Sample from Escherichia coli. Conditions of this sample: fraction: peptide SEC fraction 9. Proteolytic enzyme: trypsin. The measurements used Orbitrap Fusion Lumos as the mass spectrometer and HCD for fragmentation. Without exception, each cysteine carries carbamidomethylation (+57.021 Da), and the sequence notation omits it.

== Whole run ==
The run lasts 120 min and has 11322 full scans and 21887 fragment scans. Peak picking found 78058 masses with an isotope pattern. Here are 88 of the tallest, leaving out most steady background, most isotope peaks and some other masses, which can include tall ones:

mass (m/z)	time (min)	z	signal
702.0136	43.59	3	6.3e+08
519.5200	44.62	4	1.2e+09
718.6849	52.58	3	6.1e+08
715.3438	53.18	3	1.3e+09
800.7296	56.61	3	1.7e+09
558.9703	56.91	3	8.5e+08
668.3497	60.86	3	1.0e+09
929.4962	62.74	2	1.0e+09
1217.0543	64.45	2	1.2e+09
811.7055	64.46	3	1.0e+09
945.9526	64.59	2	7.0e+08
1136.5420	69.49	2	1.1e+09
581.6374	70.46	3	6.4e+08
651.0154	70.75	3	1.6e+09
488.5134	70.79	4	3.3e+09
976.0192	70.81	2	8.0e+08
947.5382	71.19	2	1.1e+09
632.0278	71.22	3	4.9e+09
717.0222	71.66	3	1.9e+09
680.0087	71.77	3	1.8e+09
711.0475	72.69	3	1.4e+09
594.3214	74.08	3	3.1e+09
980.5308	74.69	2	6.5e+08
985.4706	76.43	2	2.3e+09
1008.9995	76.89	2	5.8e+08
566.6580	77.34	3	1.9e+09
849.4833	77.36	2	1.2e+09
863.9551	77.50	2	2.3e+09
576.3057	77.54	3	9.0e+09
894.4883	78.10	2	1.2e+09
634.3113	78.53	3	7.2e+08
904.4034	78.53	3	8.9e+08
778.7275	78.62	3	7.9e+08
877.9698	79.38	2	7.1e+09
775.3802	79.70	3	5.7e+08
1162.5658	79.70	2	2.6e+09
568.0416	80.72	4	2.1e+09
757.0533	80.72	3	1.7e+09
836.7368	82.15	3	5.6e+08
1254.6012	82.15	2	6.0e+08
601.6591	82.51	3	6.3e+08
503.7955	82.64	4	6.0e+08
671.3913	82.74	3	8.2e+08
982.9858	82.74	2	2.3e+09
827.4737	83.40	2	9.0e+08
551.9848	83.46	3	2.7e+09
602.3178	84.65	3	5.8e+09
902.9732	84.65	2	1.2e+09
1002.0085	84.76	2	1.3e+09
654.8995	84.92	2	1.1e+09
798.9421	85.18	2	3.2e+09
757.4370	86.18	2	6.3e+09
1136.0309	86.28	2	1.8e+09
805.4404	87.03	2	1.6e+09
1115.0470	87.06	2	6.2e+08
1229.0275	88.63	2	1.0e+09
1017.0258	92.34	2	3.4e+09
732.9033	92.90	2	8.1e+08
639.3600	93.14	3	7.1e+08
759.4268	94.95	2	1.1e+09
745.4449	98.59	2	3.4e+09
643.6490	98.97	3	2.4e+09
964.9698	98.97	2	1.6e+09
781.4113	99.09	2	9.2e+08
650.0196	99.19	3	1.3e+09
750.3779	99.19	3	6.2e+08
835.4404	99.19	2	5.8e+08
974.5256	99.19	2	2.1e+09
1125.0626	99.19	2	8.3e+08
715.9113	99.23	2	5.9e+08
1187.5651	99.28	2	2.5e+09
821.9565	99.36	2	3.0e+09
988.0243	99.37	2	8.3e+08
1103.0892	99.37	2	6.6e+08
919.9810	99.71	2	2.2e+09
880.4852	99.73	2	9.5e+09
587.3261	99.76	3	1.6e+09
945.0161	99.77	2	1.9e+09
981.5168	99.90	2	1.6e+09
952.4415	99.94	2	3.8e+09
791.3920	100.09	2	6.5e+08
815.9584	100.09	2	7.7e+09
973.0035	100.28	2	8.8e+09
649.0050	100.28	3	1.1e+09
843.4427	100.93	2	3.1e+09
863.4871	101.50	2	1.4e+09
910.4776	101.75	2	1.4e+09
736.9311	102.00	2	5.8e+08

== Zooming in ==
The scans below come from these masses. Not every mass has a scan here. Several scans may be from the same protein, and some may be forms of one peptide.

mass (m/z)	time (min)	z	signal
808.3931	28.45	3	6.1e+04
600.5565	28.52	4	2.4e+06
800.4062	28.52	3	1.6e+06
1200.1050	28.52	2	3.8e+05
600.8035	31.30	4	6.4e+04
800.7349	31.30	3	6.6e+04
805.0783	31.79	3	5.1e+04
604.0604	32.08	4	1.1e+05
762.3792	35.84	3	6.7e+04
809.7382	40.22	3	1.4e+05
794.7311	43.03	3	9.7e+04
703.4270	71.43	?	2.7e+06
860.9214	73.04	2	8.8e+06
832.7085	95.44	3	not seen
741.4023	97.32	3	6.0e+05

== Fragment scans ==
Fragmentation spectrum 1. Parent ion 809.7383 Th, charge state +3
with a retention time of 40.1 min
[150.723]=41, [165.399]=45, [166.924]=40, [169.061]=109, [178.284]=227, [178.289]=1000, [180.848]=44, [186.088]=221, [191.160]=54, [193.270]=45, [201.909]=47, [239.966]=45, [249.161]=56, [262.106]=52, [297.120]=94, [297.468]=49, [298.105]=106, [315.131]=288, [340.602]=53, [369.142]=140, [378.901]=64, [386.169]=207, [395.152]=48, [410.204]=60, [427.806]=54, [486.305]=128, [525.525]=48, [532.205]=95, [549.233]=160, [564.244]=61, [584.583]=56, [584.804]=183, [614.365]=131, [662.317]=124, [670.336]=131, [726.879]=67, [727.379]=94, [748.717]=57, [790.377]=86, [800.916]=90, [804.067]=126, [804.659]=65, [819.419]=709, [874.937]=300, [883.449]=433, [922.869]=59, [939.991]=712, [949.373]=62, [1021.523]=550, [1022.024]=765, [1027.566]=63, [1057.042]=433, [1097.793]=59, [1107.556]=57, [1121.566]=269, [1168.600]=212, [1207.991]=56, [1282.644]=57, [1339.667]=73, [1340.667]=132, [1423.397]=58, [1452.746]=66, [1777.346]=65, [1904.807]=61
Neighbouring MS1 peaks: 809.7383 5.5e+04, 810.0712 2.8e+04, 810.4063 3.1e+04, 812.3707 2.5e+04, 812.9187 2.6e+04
Proposed peptide: ANEAYLQGQLGNPK[Formyl]GEDQPNKK
P(correct): 0.65
Source protein: Fructose-bisphosphate aldolase class 2 (fbaA, P0AB72), if the peptide is right
Peak annotations:
169.061,b2-NH3
186.088,b2
297.120,b3-H2O
298.105,b3-NH3
315.131,b3
369.142,b4-NH3
386.169,b4
486.305,y4
532.205,b5-NH3
549.233,b5
584.804,y10++
614.365,y5
662.317,b6
670.336,y12++
726.879,y13++
727.379,y13++ isotope
790.377,b7
804.067,precursor-NH3+++
819.419,y15++
874.937,y16-NH3++
883.449,y16++
939.991,y17++
1021.523,y18++
1022.024,y18++ isotope
1057.042,y19++
1121.566,y20++
1168.600,y10
1282.644,y11
1339.667,y12
1452.746,y13

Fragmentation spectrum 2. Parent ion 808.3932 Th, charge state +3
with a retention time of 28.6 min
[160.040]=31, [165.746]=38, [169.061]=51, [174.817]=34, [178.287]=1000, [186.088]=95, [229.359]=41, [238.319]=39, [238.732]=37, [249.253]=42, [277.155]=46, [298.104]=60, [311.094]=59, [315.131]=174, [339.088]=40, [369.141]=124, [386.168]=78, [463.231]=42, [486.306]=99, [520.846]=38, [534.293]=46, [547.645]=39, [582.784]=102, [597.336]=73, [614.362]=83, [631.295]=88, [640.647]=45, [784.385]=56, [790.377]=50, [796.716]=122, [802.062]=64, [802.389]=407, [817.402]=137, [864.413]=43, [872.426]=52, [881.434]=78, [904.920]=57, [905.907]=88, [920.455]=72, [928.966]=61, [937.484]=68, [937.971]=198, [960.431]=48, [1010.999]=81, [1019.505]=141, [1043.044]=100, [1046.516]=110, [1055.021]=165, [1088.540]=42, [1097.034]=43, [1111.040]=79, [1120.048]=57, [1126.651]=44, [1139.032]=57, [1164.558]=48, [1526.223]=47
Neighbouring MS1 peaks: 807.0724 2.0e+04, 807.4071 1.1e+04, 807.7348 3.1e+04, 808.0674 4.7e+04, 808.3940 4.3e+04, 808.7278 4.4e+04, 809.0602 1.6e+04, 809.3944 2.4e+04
Proposed peptide: ANEAYLQGQLGNPKGEDQPNKK and an aluminium ion in place of three protons (+23.958 Da), position not fixed by the fragments
P(correct): 0.90
Source protein: Fructose-bisphosphate aldolase class 2 (fbaA, P0AB72)
Peak annotations:
169.061,b2-NH3
186.088,b2
277.155,internal YL
298.104,b3-NH3
315.131,b3
369.141,b4-NH3
386.168,b4
486.306,y4
582.784,y10++
597.336,y5-NH3
614.362,y5
631.295,y11-NH3++
790.377,b7
802.389,precursor-H2O+++
817.402,y15++
872.426,y16-H2O++
881.434,y16++
928.966,y17-H2O++
937.971,y17++
960.431,b18-H2O++
1010.999,y18-NH3++
1019.505,y18++
1046.516,y19-NH3++
1055.021,y19++
1088.540,b10
1111.040,y20-NH3++
1139.032,b21++
1164.558,y10

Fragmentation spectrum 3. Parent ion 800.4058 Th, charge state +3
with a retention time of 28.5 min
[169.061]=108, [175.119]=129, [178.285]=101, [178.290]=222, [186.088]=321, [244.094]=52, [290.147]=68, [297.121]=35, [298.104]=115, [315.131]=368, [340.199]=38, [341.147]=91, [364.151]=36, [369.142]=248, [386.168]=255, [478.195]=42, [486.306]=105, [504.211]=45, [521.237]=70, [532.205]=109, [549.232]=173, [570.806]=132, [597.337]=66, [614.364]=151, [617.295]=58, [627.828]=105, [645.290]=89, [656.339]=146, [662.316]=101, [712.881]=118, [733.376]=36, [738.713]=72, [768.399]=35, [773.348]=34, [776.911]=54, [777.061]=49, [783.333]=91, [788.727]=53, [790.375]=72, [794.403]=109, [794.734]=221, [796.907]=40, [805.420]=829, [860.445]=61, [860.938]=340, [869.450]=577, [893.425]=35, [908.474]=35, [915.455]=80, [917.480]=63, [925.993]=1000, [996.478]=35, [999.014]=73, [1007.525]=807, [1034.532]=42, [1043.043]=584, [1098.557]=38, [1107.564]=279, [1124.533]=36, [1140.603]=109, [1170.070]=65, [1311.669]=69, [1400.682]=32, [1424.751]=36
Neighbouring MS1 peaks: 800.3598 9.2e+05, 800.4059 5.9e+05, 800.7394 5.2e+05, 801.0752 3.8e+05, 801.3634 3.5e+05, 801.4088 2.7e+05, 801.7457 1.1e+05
Relative to scan 2, this peptide measures about 23.96 Da lighter. Recurring here: scan 2's b2, b3, b4, b7, y4 and y5. Shifted by that mass, divided by the ion's charge: that scan's y10 to 1140.603, y10++ to 570.806, y15++ to 805.420, y16++ to 869.450, y17++ to 925.993.
Proposed peptide: ANEAYLQGQLGNPKGEDQPNKK
P(correct): 0.99
Source protein: Fructose-bisphosphate aldolase class 2 (fbaA, P0AB72)
Peak annotations:
169.061,b2-NH3
186.088,b2
244.094,internal NE
297.121,b3-H2O
298.104,b3-NH3
315.131,b3
340.199,internal NPK
341.147,internal DQP
364.151,internal EAY
369.142,b4-NH3
386.168,b4
478.195,internal NEAY
486.306,y4
521.237,a5
532.205,b5-NH3
549.232,b5
570.806,y10++
597.337,y5-NH3
614.364,y5
627.828,y11++
645.290,b6-NH3
656.339,y12++
662.316,b6
712.881,y13++
738.713,y20+++
768.399,y14-NH3++
773.348,b7-NH3
776.911,y14++
790.375,b7
794.403,precursor-H2O+++
794.734,precursor-NH3+++
796.907,y15-NH3++
805.420,y15++
860.445,y16-H2O++
860.938,y16-NH3++
869.450,y16++
893.425,b17++
915.455,y8
917.480,y17-NH3++
925.993,y17++
999.014,y18-NH3++
1007.525,y18++
1034.532,y19-NH3++
1043.043,y19++
1098.557,y20-H2O++
1107.564,y20++
1140.603,y10
1311.669,y12
1424.751,y13

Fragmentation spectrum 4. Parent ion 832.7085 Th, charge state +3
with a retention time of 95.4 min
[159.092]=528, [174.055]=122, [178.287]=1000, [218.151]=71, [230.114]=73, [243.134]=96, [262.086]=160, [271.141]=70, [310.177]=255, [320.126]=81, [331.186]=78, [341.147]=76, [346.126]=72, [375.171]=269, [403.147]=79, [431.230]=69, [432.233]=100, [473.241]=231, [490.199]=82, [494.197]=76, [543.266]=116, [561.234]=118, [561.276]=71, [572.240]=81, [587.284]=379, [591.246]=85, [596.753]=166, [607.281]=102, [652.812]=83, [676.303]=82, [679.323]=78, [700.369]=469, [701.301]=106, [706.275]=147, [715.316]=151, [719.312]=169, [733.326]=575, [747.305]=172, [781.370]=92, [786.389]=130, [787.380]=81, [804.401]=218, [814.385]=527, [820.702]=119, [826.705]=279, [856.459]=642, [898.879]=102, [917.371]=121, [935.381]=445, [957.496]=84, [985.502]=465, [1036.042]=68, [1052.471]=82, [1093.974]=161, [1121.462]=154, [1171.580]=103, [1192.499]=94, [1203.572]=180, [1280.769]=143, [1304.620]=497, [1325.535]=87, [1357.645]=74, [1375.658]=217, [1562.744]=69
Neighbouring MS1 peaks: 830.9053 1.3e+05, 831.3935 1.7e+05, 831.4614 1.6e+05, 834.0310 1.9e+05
Proposed peptide: M[Oxidation]NIDTDTQWATW[Dioxidation]EGVLNYYK
P(correct): 0.90
Source protein: Fructose-bisphosphate aldolase class 2 (fbaA, P0AB72)
Peak annotations:
159.092,immonium W
230.114,internal TQ
262.086,b2
310.177,y2
320.126,internal TW[Dioxidation]
375.171,b3
473.241,y3
490.199,b4
587.284,y4
591.246,b5
652.812,y10++
679.323,y11-H2O++
700.369,y5
706.275,b6
781.370,y12++
826.705,precursor-H2O+++
856.459,y7
917.371,b8-H2O
935.381,b8
985.502,y8
1052.471,y17-H2O++
1121.462,b9
1192.499,b10
1203.572,y9
1304.620,y10
1357.645,y11-H2O
1375.658,y11

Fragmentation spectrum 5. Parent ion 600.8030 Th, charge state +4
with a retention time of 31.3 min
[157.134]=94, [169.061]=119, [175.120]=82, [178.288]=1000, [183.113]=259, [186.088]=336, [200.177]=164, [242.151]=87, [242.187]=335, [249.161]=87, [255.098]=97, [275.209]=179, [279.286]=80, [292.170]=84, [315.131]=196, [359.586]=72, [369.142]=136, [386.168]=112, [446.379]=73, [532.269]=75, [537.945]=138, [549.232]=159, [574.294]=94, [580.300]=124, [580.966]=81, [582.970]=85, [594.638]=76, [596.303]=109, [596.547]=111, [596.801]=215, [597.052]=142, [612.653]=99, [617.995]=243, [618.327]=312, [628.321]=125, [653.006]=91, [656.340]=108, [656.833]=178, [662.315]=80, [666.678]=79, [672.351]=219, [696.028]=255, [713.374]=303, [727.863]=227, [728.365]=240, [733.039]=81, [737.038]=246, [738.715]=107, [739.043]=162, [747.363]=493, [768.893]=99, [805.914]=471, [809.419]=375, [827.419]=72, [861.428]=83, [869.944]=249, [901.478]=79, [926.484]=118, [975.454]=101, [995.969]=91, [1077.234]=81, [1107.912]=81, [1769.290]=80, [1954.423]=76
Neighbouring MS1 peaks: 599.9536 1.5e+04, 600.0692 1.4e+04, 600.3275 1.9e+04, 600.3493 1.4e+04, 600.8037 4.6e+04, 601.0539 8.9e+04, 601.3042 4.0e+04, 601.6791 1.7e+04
Proposed peptide: ANEAYLQGQLGNPKGEDQPN[Deamidated]KK
P(correct): 0.40
Close rivals: ANEAYLQGQLGN[Deamidated]PKGEDQPNKK [0.30]; ANEAYLQGQLGNPKGEDQ[Deamidated]PNKK [0.10]
Localization is not certain.
Source protein: Fructose-bisphosphate aldolase class 2 (fbaA, P0AB72), if the peptide is right
Peak annotations for the leading candidate:
169.061,b2-NH3
186.088,b2
275.209,y2
315.131,b3
369.142,b4-NH3
386.168,b4
549.232,b5
580.300,y16+++
596.303,precursor-H2O++++
596.547,precursor-NH3++++
596.801,precursor-NH3++++ isotope
597.052,precursor-NH3++++ 2nd isotope
617.995,y17+++
618.327,y17+++ isotope
628.321,y11++
656.833,y12++
662.315,b6
672.351,y18+++
696.028,y19+++
713.374,y13++
739.043,y20+++
768.893,y14-NH3++
805.914,y15++
861.428,y16-NH3++
869.944,y16++
926.484,y17++
975.454,b9

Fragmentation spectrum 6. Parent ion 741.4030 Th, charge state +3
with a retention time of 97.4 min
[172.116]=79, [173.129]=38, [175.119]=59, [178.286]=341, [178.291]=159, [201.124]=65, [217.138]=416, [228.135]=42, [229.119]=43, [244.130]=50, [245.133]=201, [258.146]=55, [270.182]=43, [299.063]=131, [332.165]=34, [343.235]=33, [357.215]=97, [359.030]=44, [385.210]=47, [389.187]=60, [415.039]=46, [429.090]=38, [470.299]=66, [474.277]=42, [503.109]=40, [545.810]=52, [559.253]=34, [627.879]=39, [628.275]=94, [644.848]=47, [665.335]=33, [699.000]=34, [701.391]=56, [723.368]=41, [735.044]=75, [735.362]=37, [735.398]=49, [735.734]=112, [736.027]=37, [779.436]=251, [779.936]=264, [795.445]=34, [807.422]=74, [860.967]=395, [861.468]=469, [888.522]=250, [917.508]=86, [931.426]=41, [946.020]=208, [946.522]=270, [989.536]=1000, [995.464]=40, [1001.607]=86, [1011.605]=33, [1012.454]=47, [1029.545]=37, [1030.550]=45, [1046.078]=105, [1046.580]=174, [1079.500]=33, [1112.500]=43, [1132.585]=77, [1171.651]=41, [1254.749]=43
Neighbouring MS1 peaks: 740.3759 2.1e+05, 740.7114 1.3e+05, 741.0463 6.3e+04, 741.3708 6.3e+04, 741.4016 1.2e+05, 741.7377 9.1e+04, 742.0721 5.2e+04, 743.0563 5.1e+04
Proposed peptide: MLSGLYGVLRPLDLMQPYR
P(correct): 0.99
Source protein: DNA-binding and peroxide stress resistance protein YaaA (yaaA, P0A8I3)
Peak annotations:
173.129,internal LS-CO
175.119,y1
201.124,internal LS
217.138,a2
229.119,internal LD
245.133,b2
258.146,internal LSG
270.182,internal GVL
332.165,b3
389.187,b4
545.810,b10++
644.848,y10++
665.335,b6
701.391,y11++
735.398,precursor-H2O+++
735.734,precursor-NH3+++
779.436,y13++
779.936,y13++ isotope
807.422,y6
860.967,y14++
861.468,y14++ isotope
917.508,y15++
946.020,y16++
946.522,y16++ isotope
989.536,y17++
1046.078,y18++
1046.580,y18++ isotope
1132.585,y9

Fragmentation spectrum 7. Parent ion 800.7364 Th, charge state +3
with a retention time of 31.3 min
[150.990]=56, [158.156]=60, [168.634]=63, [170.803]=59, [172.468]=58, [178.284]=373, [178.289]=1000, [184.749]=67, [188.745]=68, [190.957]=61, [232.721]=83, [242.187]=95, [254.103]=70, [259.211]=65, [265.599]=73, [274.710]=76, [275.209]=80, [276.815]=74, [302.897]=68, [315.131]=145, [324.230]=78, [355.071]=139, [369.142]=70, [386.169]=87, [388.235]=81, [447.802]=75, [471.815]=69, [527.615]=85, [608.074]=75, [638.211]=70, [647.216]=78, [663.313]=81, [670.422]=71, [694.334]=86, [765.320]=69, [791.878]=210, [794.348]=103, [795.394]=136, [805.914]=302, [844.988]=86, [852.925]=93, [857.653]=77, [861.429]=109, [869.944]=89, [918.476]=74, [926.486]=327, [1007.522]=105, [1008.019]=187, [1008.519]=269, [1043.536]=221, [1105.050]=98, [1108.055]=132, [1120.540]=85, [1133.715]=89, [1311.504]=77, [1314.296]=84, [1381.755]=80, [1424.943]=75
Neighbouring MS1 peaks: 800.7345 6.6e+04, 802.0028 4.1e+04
Relative to scan 3, this peptide measures about 0.99 Da heavier. The peaks in common include scan 3's b3 and b4. Moved by the same mass, divided by the ion's charge: that scan's y15++ to 805.914, y16++ to 869.944, y17++ to 926.486, y18++ to 1008.019, y19++ to 1043.536.
Proposed peptide: ANEAYLQGQLGNPKGEDQPN[Deamidated]KK
P(correct): 0.55
Close rivals: ANEAYLQGQLGNPKGEDQ[Deamidated]PNKK [0.20]; ANEAYLQGQLGN[Deamidated]PKGEDQPNKK [0.05]; ANEAYLQGQ[Deamidated]LGNPKGEDQPNKK [0.05]
Localization is not certain.
Source protein: Fructose-bisphosphate aldolase class 2 (fbaA, P0AB72)
Peak annotations for the leading candidate:
275.209,y2
315.131,b3
369.142,b4-NH3
386.169,b4
805.914,y15++
861.429,y16-NH3++
869.944,y16++
926.486,y17++
1008.019,y18++
1008.519,y18++ isotope
1043.536,y19++
1108.055,y20++

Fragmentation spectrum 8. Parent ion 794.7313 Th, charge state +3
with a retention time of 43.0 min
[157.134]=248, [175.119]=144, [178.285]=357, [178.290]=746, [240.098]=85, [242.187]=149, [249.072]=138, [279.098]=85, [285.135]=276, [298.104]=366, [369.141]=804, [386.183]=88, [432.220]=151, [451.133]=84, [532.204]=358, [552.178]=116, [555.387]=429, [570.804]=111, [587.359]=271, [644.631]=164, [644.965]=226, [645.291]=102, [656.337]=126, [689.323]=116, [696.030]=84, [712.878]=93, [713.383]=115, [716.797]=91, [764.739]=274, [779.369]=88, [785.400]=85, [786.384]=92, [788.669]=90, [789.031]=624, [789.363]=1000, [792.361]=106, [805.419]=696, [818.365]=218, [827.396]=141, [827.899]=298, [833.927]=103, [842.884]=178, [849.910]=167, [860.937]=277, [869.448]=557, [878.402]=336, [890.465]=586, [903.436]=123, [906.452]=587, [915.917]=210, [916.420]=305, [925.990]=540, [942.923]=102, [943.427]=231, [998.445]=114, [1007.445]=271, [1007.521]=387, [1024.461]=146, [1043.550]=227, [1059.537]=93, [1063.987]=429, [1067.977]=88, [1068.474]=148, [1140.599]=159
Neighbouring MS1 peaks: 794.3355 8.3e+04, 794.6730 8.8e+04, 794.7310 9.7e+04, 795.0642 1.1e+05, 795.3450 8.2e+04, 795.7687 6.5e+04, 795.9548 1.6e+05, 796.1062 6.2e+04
Proposed peptide: AN[Ammonia-loss]EAYLQGQLGNPKGEDQPNKK
P(correct): 0.40
Source protein: Fructose-bisphosphate aldolase class 2 (fbaA, P0AB72), if the peptide is right
Peak annotations:
298.104,b3
369.141,b4
532.204,b5
570.804,y10++
645.291,b6
656.337,y12++
712.878,y13++
713.383,y13++ isotope
805.419,y15++
827.396,b16++
860.937,y16-NH3++
869.448,y16++
925.990,y17++
1007.521,y18++
1043.550,y9
1140.599,y10

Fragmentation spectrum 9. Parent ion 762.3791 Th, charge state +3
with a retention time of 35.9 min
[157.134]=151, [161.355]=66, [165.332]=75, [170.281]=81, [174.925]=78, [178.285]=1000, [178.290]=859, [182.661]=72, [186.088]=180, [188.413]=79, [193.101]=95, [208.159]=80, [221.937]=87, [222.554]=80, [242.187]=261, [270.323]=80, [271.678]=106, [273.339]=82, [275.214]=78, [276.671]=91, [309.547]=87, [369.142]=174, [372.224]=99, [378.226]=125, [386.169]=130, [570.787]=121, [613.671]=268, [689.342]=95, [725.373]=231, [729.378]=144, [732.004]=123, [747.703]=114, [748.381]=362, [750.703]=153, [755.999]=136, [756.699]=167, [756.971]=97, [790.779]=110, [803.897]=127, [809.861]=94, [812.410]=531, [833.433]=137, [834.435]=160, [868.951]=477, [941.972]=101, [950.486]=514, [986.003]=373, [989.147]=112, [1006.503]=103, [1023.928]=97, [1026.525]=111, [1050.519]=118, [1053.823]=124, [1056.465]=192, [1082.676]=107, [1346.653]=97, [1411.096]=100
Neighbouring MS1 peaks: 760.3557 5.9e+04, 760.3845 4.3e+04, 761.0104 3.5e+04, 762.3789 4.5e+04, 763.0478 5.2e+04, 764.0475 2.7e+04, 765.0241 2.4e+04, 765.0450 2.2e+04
Proposed peptide: ANEAYLQGQLGNPKGE[Methyl]DQPNK
P(correct): 0.15
Close rivals: ANEAYLQGQLGNPKGEDQPNK[Methyl] [0.05]; ANEAYLQGQLGNPKGED[Methyl]QPNK [0.05]
Localization is not certain.
Source protein: Fructose-bisphosphate aldolase class 2 (fbaA, P0AB72), if the peptide is right
Peak annotations for the leading candidate:
186.088,b2
369.142,b4-NH3
386.169,b4
570.787,y10++
748.381,y14++
756.699,precursor-NH3+++
803.897,y15-NH3++
812.410,y15++
868.951,y16++
941.972,y17-NH3++
950.486,y17++
986.003,y18++
1026.525,y9
1050.519,y19++

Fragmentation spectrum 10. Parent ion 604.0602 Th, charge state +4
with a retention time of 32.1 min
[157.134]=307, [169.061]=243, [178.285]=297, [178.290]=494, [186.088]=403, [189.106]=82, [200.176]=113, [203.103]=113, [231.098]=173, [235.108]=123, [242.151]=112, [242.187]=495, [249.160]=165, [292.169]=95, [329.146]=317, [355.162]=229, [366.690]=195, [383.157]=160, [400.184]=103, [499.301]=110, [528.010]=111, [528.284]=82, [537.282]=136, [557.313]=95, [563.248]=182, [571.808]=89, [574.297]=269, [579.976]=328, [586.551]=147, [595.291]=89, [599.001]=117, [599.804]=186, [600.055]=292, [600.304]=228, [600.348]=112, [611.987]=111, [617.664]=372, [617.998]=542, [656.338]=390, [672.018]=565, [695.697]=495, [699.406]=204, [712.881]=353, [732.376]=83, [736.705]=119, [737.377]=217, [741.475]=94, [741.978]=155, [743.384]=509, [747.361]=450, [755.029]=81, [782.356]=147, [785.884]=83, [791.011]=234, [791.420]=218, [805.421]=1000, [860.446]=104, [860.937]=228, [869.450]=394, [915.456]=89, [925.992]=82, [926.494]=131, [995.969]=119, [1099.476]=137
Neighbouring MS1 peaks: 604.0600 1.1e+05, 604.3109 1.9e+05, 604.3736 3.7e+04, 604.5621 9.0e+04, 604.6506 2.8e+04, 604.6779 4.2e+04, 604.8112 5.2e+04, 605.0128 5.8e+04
Proposed peptide: ANE[Methyl]AYLQGQLGNPKGEDQPNKK
P(correct): 0.40
Source protein: Fructose-bisphosphate aldolase class 2 (fbaA, P0AB72), if the peptide is right
Peak annotations:
169.061,b2-NH3
186.088,b2
235.108,internal AY
242.151,internal LQ
329.146,b3
383.157,b4-NH3
400.184,b4
537.282,y15+++
563.248,b5
599.804,precursor-NH3++++
600.055,precursor-NH3++++ isotope
600.304,precursor-NH3++++ 2nd isotope
617.664,y17+++
617.998,y17+++ isotope
656.338,y12++
672.018,y18+++
695.697,y19+++
712.881,y13++
743.384,y20+++
805.421,y15++
860.446,y16-H2O++
860.937,y16-NH3++
869.450,y16++
915.456,y8
925.992,y17++
926.494,y17++ isotope

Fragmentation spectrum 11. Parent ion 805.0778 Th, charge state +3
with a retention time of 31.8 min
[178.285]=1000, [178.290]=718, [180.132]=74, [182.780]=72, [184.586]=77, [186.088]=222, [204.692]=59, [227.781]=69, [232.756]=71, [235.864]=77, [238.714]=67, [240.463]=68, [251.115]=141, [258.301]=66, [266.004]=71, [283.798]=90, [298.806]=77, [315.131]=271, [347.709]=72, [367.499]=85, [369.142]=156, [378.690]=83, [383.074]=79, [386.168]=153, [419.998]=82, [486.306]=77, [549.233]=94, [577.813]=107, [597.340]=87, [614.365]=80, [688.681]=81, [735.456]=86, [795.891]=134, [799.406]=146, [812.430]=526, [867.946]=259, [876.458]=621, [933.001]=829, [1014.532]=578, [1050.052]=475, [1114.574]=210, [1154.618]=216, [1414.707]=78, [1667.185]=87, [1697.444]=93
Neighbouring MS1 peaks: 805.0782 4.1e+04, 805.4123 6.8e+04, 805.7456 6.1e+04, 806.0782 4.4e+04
Proposed peptide: ANEAYLQGQLGNPKGE[Methyl]DQPNKK
P(correct): 0.25
Close rivals: ANEAYLQGQLGNPKGED[Methyl]QPNKK [0.10]
Localization is not certain.
Source protein: Fructose-bisphosphate aldolase class 2 (fbaA, P0AB72), if the peptide is right
Peak annotations for the leading candidate:
186.088,b2
315.131,b3
369.142,b4-NH3
386.168,b4
486.306,y4
549.233,b5
577.813,y10++
597.340,y5-NH3
614.365,y5
799.406,precursor-NH3+++
812.430,y15++
867.946,y16-NH3++
876.458,y16++
933.001,y17++
1014.532,y18++
1050.052,y19++
1114.574,y20++
1154.618,y10

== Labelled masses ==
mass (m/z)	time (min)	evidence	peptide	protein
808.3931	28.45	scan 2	ANEAYLQGQLGNPKGEDQPNKK plus an aluminium ion in place of three protons (+23.958 Da), site not determined	fbaA
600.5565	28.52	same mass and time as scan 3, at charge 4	ANEAYLQGQLGNPKGEDQPNKK	fbaA
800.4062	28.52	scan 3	ANEAYLQGQLGNPKGEDQPNKK	fbaA
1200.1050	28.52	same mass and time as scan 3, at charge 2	ANEAYLQGQLGNPKGEDQPNKK	fbaA
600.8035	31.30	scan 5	ANEAYLQGQLGNPKGEDQPN[Deamidated]KK (only a guess)	fbaA, if the peptide is right
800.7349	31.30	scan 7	ANEAYLQGQLGNPKGEDQPN[Deamidated]KK (site uncertain)	fbaA
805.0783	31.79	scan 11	ANEAYLQGQLGNPKGE[Methyl]DQPNKK (only a guess)	fbaA, if the peptide is right
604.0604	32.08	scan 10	ANE[Methyl]AYLQGQLGNPKGEDQPNKK (only a guess)	fbaA, if the peptide is right
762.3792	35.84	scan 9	ANEAYLQGQLGNPKGE[Methyl]DQPNK (only a guess)	fbaA, if the peptide is right
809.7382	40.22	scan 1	ANEAYLQGQLGNPK[Formyl]GEDQPNKK (uncertain)	fbaA, if the peptide is right
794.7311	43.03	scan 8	AN[Ammonia-loss]EAYLQGQLGNPKGEDQPNKK (only a guess)	fbaA, if the peptide is right
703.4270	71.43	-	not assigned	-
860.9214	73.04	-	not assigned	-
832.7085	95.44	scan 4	M[Oxidation]NIDTDTQWATW[Dioxidation]EGVLNYYK	fbaA
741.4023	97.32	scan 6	MLSGLYGVLRPLDLMQPYR	yaaA

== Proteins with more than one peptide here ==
- Scans 2, 3, 4 and 7: 2 peptides of Fructose-bisphosphate aldolase class 2 (fbaA, P0AB72). These scans cover residues 286-327 of its 359 residues. Scans 1, 5, 8, 9, 10 and 11 may belong here too.